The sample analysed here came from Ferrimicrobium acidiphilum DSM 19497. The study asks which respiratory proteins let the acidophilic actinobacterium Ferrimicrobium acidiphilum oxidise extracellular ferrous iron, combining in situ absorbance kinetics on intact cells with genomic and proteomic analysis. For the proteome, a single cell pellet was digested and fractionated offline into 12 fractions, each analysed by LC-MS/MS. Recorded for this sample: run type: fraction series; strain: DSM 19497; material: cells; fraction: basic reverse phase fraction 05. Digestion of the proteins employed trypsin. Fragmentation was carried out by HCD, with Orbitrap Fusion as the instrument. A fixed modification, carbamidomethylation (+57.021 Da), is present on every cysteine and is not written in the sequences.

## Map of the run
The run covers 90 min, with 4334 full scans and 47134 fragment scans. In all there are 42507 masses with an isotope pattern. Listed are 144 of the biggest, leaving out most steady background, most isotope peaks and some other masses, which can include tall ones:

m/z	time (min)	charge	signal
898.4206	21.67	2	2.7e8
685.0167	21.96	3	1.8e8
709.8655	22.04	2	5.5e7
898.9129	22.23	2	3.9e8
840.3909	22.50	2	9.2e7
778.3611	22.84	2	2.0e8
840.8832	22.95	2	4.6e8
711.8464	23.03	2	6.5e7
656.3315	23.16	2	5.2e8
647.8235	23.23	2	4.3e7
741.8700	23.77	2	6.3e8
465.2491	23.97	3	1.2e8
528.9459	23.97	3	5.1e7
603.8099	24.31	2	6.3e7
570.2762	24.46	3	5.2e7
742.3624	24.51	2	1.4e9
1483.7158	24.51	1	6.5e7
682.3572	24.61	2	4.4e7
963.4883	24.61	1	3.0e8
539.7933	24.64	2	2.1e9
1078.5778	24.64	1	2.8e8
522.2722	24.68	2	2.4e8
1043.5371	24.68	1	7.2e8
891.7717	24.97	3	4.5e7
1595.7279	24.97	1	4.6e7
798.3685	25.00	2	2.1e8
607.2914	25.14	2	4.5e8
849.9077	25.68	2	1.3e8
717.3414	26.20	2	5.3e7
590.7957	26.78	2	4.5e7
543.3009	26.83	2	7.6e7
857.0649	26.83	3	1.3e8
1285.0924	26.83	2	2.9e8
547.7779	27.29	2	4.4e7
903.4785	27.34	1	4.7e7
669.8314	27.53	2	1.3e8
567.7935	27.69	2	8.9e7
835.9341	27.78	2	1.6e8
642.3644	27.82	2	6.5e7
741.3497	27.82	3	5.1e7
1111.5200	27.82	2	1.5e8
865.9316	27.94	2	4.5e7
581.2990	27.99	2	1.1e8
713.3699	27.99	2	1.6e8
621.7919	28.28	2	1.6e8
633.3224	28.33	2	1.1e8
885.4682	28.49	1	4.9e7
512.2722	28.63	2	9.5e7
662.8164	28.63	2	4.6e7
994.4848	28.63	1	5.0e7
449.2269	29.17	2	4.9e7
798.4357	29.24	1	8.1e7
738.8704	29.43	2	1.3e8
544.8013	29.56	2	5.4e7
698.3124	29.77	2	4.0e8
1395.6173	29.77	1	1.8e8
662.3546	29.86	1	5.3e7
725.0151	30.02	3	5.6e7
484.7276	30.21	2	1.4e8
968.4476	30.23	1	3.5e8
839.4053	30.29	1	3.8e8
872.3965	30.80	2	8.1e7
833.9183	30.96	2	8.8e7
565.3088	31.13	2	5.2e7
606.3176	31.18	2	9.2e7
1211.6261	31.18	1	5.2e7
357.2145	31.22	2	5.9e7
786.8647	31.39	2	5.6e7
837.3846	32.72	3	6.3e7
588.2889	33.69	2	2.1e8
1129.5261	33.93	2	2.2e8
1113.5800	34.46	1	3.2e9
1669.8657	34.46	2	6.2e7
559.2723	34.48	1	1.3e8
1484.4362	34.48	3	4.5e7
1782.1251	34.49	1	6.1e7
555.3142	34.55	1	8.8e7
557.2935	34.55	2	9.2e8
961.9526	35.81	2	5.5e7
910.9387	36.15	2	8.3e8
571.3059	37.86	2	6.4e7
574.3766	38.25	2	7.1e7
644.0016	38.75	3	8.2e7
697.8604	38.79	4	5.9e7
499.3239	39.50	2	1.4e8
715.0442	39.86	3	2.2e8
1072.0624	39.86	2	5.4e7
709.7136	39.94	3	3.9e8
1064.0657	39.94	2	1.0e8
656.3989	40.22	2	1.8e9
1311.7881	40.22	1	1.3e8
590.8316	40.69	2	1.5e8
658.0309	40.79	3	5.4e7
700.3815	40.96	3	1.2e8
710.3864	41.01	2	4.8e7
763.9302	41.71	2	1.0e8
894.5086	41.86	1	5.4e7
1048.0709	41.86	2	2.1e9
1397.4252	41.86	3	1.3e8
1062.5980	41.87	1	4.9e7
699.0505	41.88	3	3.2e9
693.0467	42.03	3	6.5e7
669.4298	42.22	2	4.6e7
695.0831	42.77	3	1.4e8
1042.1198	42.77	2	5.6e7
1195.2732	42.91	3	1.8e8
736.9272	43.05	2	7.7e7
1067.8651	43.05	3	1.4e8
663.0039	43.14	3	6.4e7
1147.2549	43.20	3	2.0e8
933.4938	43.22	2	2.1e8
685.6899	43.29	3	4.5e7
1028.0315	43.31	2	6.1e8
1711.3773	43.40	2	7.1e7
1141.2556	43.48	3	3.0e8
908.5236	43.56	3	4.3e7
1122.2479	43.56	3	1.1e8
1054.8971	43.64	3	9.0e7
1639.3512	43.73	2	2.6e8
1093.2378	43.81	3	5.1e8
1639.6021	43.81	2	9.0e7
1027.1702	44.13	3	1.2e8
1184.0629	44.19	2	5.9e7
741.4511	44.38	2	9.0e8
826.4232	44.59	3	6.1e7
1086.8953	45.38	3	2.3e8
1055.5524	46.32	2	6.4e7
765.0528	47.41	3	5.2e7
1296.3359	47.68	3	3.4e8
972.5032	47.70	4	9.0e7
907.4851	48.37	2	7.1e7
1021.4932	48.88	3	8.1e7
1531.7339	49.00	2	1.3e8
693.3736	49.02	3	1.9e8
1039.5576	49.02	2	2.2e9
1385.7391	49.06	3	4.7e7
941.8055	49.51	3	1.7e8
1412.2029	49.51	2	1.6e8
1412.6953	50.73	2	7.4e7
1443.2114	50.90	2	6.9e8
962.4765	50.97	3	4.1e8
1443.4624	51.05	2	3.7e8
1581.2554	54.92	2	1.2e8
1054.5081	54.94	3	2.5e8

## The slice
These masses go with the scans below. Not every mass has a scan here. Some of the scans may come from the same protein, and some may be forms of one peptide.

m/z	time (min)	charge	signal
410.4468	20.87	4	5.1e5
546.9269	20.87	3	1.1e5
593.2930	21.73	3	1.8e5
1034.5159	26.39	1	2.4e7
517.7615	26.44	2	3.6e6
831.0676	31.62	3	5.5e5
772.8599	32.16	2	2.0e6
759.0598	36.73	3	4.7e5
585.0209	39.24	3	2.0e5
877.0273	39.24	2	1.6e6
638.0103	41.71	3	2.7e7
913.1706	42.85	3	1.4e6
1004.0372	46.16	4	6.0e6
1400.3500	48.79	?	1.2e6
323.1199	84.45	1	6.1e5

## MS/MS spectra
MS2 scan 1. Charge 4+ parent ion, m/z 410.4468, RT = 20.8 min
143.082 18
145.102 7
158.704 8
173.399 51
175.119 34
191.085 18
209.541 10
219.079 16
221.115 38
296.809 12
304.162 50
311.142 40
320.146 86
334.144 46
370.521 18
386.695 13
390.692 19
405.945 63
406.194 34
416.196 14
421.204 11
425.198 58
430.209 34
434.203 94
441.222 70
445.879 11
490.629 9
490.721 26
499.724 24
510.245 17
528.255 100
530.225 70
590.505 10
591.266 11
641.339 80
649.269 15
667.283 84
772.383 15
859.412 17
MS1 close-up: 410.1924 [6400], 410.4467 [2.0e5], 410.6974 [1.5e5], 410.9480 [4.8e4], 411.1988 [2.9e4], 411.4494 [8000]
Rank 1: ERQ[+0.9840]DHLSMLSHER 95%
Peak annotations: 175.119 -> y1, 191.085 -> internal SM-CO, 219.079 -> internal SM, 221.115 -> y3++, 304.162 -> y2, 334.144 -> b5++, 370.521 -> y9+++, 386.695 -> y6++, 390.692 -> b6++, 405.945 -> prec-H2O++++, 406.194 -> prec-NH3++++, 421.204 -> y7-H2O++, 425.198 -> b7-H2O++, 430.209 -> y7++, 434.203 -> b7++, 441.222 -> y3, 445.879 -> b11+++, 490.721 -> b8-H2O++, 499.724 -> b8++, 510.245 -> y4-H2O, 528.255 -> y4, 530.225 -> b4, 591.266 -> b10-NH3++, 641.339 -> y5, 649.269 -> b5-H2O, 667.283 -> b5, 772.383 -> y6, 859.412 -> y7

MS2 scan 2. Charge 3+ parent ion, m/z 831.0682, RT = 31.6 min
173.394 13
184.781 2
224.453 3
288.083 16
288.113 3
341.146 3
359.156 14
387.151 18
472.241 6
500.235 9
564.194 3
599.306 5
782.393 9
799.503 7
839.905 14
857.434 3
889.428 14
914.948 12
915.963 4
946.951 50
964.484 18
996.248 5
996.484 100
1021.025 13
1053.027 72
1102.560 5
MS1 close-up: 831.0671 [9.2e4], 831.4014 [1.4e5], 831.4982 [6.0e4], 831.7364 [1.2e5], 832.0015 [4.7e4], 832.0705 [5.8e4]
Rank 1: GDDVIVDVDEGVRPETTM[+15.9949]ESLAK 90%
Peak annotations: 288.083 -> b3, 359.156 -> a4, 387.151 -> b4, 472.241 -> a5, 500.235 -> b5, 599.306 -> b6, 782.393 -> y14++, 839.905 -> y15++, 914.948 -> y17-CH4SO++, 946.951 -> y17++, 964.484 -> y18-CH4SO++, 996.484 -> y18++, 1021.025 -> y19-CH4SO++, 1053.027 -> y19++, 1102.560 -> y20++

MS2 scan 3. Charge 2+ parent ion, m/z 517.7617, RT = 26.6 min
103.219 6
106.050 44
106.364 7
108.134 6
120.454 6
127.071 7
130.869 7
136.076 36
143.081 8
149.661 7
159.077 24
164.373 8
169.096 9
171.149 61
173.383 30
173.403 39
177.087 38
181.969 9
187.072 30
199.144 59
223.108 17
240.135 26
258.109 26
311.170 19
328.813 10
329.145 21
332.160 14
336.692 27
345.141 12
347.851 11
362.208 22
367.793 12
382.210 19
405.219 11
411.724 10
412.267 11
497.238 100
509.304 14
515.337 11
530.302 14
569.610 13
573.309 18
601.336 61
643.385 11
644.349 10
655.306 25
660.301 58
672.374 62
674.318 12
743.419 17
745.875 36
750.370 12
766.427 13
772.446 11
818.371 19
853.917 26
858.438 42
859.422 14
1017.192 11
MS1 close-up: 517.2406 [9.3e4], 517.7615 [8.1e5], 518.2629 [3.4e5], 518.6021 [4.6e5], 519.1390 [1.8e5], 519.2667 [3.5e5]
Rank 1: VVYPAAAADAS 99%
Peak annotations: 106.050 -> y1, 136.076 -> immonium Y, 143.081 -> internal AA, 159.077 -> y2-H2O, 169.096 -> internal PA, 171.149 -> a2, 177.087 -> y2, 187.072 -> internal AD, 199.144 -> b2, 240.135 -> internal PAA, 258.109 -> internal AAD, 311.170 -> internal PAAA, 329.145 -> internal AAAD, 332.160 -> internal YPA, 345.141 -> y4-H2O, 362.208 -> b3, 382.210 -> internal PAAAA, 497.238 -> internal PAAAAD, 530.302 -> b5, 601.336 -> b6, 655.306 -> y8-H2O, 672.374 -> b7, 743.419 -> b8, 818.371 -> y9-H2O, 858.438 -> b9

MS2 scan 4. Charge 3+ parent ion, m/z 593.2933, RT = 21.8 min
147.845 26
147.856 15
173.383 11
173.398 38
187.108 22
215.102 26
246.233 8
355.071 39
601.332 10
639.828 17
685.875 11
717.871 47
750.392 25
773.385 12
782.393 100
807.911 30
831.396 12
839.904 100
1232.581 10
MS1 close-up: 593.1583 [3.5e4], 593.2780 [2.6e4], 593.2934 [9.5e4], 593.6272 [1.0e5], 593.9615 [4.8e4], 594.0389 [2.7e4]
Relative to scan 2, the neutral mass is about 713.32 Da lighter. The peaks in common include scan 2's y14++ and y15++. Moved by the same mass, divided by the ion's charge: scan 2's y18++ to 639.828 (y11++ here).
Rank 1: VDEGVRPETTM[+15.9949]ESLAK 85%; alternatively something unlisted 15%
Peak annotations: 187.108 -> a2, 215.102 -> b2, 639.828 -> y11++, 685.875 -> y13-CH4SO++, 717.871 -> y13++, 750.392 -> y14-CH4SO++, 773.385 -> y14-H2O++, 782.393 -> y14++, 807.911 -> y15-CH4SO++, 831.396 -> y15-NH3++, 839.904 -> y15++

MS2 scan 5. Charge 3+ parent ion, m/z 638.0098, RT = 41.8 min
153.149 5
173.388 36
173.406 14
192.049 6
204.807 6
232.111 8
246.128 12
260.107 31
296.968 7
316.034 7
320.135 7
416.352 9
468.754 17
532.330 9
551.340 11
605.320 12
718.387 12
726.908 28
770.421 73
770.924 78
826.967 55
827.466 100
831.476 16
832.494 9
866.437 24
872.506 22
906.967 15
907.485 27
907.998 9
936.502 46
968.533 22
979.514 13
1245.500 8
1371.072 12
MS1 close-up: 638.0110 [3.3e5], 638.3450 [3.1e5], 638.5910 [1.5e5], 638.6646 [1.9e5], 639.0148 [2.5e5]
Rank 1: VCLSGLNSLHLADLMIR 99%
Peak annotations: 232.111 -> a2, 260.107 -> b2, 532.330 -> y4, 718.387 -> y6, 726.908 -> y13++, 770.421 -> y14++, 770.924 -> y14++ isotope, 826.967 -> y15++, 827.466 -> y15++ isotope, 831.476 -> y7, 906.967 -> y16++, 968.533 -> y8

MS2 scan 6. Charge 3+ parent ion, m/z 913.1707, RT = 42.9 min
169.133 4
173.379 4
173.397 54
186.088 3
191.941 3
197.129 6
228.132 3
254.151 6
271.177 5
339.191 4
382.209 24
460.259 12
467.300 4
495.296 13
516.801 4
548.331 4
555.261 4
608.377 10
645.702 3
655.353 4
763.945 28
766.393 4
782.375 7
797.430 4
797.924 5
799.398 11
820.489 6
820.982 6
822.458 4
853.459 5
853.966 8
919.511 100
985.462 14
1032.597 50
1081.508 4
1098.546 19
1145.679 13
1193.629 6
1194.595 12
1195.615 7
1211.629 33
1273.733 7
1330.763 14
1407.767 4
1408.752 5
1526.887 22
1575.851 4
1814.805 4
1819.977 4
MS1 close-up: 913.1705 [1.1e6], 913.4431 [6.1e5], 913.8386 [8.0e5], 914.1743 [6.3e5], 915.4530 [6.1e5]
Rank 1: INSEGAQVGELLPVGQILPTSTSVSLK 90%
Peak annotations: 169.133 -> internal PV-CO, 186.088 -> internal GQ, 197.129 -> internal PV, 228.132 -> b2, 254.151 -> internal PVG, 382.209 -> internal PVGQ, 460.259 -> y9++, 495.296 -> internal PVGQI, 516.801 -> y10++, 608.377 -> internal PVGQIL, 763.945 -> y15++, 782.375 -> b8-NH3, 799.398 -> b8, 820.489 -> y16++, 822.458 -> y8, 919.511 -> y9, 985.462 -> b10, 1032.597 -> y10, 1081.508 -> b11-NH3, 1098.546 -> b11, 1145.679 -> y11, 1193.629 -> b12-H2O, 1194.595 -> b12-NH3, 1211.629 -> b12, 1273.733 -> y12, 1330.763 -> y13, 1526.887 -> y15

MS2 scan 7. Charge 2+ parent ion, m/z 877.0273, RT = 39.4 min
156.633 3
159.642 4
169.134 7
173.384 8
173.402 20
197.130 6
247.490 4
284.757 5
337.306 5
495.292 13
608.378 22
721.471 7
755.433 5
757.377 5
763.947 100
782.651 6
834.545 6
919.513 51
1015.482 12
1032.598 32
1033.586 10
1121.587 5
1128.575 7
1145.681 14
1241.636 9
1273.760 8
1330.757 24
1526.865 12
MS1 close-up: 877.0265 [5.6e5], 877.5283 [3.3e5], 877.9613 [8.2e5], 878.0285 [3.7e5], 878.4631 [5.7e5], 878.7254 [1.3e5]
Against scan 6, the neutral mass is about 984.45 Da lighter. Shared peaks include that scan's y9, y10, y11, y13, y15 and y15++.
Rank 1: LLPVGQILPTSTSVSLK 90%
Peak annotations: 169.134 -> internal PV-CO, 197.130 -> internal PV, 495.292 -> internal PVGQI, 608.378 -> b6, 721.471 -> b7, 755.433 -> y15-NH3++, 763.947 -> y15++, 834.545 -> b8, 919.513 -> y9, 1032.598 -> y10, 1145.681 -> y11, 1330.757 -> y13, 1526.865 -> y15

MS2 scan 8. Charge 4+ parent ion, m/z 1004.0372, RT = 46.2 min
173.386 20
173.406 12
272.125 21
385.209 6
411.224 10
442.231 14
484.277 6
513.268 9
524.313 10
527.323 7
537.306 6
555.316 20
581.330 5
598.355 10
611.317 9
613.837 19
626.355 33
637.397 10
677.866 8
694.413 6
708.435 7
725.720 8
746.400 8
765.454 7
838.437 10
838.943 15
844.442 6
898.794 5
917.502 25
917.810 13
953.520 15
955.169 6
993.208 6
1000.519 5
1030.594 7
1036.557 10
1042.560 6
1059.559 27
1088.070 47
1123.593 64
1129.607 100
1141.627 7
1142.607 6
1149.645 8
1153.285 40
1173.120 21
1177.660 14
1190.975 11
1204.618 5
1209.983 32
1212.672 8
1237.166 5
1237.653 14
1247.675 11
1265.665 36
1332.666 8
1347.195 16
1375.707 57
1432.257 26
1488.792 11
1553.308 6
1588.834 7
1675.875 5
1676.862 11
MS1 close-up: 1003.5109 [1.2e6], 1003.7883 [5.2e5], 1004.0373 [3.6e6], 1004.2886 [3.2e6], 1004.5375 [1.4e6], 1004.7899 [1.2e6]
Rank 1: AAELGLAPLAEIIGYGQVAGPDTSLLHQPSNAINDALRR as its M+1 isotope 99%
Peak annotations: 272.125 -> b3, 385.209 -> b4, 411.224 -> internal PLAE, 442.231 -> b5, 524.313 -> internal PLAEI, 527.323 -> a6, 537.306 -> b6-H2O, 555.316 -> b6, 598.355 -> a7, 613.837 -> y11++, 626.355 -> b7, 637.397 -> internal PLAEII, 677.866 -> y12++, 725.720 -> y20+++, 746.400 -> y13++, 953.520 -> y17++, 955.169 -> y27+++, 1059.559 -> y19++, 1088.070 -> y20++, 1123.593 -> y21++, 1129.607 -> y10, 1149.645 -> b12, 1153.285 -> y33+++, 1173.120 -> y22++, 1190.975 -> y34+++, 1209.983 -> y35+++, 1237.166 -> y23++, 1247.675 -> y36+++, 1265.665 -> y24++, 1347.195 -> y25++, 1375.707 -> y26++, 1432.257 -> y27++, 1488.792 -> y28++, 1553.308 -> y29++, 1588.834 -> y30++

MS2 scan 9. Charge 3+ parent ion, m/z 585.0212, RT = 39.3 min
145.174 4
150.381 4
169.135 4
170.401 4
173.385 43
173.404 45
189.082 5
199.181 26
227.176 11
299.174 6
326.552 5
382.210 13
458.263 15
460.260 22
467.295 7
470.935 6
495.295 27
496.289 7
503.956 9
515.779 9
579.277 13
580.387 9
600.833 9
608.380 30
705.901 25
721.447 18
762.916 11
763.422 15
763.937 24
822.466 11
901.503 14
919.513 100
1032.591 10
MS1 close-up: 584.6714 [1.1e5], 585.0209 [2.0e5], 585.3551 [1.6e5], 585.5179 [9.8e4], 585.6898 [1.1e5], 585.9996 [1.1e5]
The same neutral mass as scan 7, in a different charge state and at about the same time. Shared peaks include that scan's b6, y9, y10 and y15++.
Rank 1: LLPVGQILPTSTSVSLK 90%
Peak annotations: 199.181 -> a2, 227.176 -> b2, 299.174 -> internal GQI, 382.210 -> internal PVGQ, 460.260 -> y9++, 495.295 -> internal PVGQI, 580.387 -> a6, 608.380 -> b6, 721.447 -> b7, 763.937 -> y15++, 822.466 -> y8, 901.503 -> y9-H2O, 919.513 -> y9, 1032.591 -> y10

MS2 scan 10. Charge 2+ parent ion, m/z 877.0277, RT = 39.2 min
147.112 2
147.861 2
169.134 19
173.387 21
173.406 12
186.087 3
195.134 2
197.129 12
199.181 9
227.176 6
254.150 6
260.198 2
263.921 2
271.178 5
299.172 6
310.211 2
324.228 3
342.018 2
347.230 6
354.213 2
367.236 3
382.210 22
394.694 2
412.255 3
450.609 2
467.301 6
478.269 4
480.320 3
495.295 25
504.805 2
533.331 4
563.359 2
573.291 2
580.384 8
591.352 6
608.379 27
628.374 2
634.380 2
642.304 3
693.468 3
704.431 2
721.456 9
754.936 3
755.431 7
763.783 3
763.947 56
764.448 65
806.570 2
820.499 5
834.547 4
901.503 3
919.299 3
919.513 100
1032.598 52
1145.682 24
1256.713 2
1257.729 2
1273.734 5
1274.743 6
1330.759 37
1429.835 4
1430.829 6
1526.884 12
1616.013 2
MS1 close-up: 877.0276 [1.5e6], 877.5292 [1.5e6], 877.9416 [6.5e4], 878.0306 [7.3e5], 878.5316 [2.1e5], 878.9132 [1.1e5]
The same precursor as scan 7 and at about the same time. Shared peaks include that scan's b7, b8, y9, y10, y11, y13, y15 and y15++.
Rank 1: LLPVGQILPTSTSVSLK 99%
Peak annotations: 147.112 -> y1, 169.134 -> internal PV-CO, 186.087 -> internal GQ, 197.129 -> internal PV, 199.181 -> a2, 227.176 -> b2, 254.150 -> internal PVG, 260.198 -> y2, 299.172 -> internal GQI, 310.211 -> internal LPV, 324.228 -> b3, 347.230 -> y3, 367.236 -> internal LPVG, 382.210 -> internal PVGQ, 412.255 -> internal GQIL, 480.320 -> b5, 495.295 -> internal PVGQI, 533.331 -> y5, 573.291 -> internal PTSTSV, 580.384 -> a6, 591.352 -> b6-NH3, 608.379 -> b6, 628.374 -> y12-H2O++, 634.380 -> y6, 693.468 -> a7, 704.431 -> b7-NH3, 721.456 -> b7, 754.936 -> y15-H2O++, 755.431 -> y15-NH3++, 763.947 -> y15++, 764.448 -> y15++ isotope, 834.547 -> b8, 901.503 -> y9-H2O, 919.513 -> y9, 1032.598 -> y10, 1145.682 -> y11, 1256.713 -> y12-NH3, 1273.734 -> y12, 1274.743 -> y12 isotope, 1330.759 -> y13, 1429.835 -> y14, 1430.829 -> y14 isotope, 1526.884 -> y15

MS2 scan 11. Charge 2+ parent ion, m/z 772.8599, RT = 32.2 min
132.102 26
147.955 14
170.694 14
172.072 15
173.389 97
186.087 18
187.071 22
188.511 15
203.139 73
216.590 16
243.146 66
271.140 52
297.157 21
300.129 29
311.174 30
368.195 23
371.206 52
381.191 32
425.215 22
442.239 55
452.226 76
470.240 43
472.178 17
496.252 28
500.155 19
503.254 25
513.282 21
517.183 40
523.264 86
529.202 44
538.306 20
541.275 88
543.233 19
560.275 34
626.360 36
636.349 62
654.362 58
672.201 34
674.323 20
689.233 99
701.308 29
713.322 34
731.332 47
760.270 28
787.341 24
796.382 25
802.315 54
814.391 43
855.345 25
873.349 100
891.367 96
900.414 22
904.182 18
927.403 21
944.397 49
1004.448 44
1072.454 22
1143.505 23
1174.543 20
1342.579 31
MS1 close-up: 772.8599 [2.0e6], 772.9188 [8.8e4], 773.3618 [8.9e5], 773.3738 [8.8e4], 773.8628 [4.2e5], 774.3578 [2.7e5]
Rank 1: GGGVGAAALCGGGGQGDAL 99%
Peak annotations: 132.102 -> y1, 172.072 -> b3, 186.087 -> internal GQ, 187.071 -> internal DA, 203.139 -> y2, 243.146 -> a4, 271.140 -> b4, 300.129 -> internal GGGQ, 381.191 -> b6-H2O, 442.239 -> a7, 452.226 -> b7-H2O, 470.240 -> b7, 503.254 -> y5, 513.282 -> a8, 523.264 -> b8-H2O, 541.275 -> b8, 543.233 -> y6-NH3, 560.275 -> y6, 626.360 -> a9, 636.349 -> b9-H2O, 654.362 -> b9, 674.323 -> y8, 713.322 -> y9-H2O, 731.332 -> y9, 796.382 -> b10-H2O, 814.391 -> b10, 873.349 -> y10-H2O, 891.367 -> y10, 1004.448 -> y11, 1342.579 -> b17

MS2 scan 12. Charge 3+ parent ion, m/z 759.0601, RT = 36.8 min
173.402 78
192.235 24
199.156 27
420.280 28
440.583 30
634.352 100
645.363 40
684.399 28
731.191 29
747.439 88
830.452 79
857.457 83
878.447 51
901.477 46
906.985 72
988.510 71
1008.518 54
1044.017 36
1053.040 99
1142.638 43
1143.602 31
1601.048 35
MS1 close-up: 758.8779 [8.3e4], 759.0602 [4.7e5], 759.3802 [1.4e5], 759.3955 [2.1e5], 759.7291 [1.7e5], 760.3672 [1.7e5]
Rank 1: AVEYVFMGHVLQAGQGQITAR 90%
Peak annotations: 645.363 -> y6, 830.452 -> y8, 857.457 -> y16++, 901.477 -> y9, 906.985 -> y17++, 988.510 -> y18++, 1044.017 -> y19-H2O++, 1053.040 -> y19++, 1142.638 -> y11

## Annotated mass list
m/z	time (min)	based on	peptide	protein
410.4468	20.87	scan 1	ERQ[+0.9840]DHLSMLSHER	Probable acetyl-CoA acetyltransferase (A0A0D8FTW0)
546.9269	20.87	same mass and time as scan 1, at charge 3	ERQ[+0.9840]DHLSMLSHER	Probable acetyl-CoA acetyltransferase (A0A0D8FTW0)
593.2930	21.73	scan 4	VDEGVRPETTM[+15.9949]ESLAK	Probable acetyl-CoA acetyltransferase (A0A0D8FTW0)
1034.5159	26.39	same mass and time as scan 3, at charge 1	VVYPAAAADAS	livK
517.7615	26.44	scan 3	VVYPAAAADAS	livK
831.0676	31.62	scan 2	GDDVIVDVDEGVRPETTM[+15.9949]ESLAK	Probable acetyl-CoA acetyltransferase (A0A0D8FTW0)
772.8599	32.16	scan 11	GGGVGAAALCGGGGQGDAL	Probable acetyl-CoA acetyltransferase (A0A0D8FTW0)
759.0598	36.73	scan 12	AVEYVFMGHVLQAGQGQITAR	Probable acetyl-CoA acetyltransferase (A0A0D8FTW0)
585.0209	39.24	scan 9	LLPVGQILPTSTSVSLK	livK
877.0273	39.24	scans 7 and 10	LLPVGQILPTSTSVSLK	livK
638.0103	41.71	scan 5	VCLSGLNSLHLADLMIR	Probable acetyl-CoA acetyltransferase (A0A0D8FTW0)
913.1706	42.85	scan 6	INSEGAQVGELLPVGQILPTSTSVSLK	livK
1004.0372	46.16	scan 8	AAELGLAPLAEIIGYGQVAGPDTSLLHQPSNAINDALRR as its M+1 isotope	Probable acetyl-CoA acetyltransferase (A0A0D8FTW0)
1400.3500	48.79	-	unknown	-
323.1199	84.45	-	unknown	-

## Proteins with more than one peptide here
- Scans 1, 2, 4, 5, 8, 11 and 12: 7 peptides of Probable acetyl-CoA acetyltransferase (FEAC_16510, A0A0D8FTW0). These scans cover residues 47-67, 87-103, 173-185, 209-231, 265-303 and 370-388 of its 393 residues.
- Scans 3, 6, 7, 9 and 10: 3 peptides of Leucine-specific-binding protein (livK, A0A0D8FQH3). These scans cover residues 378-415 of its 421 residues.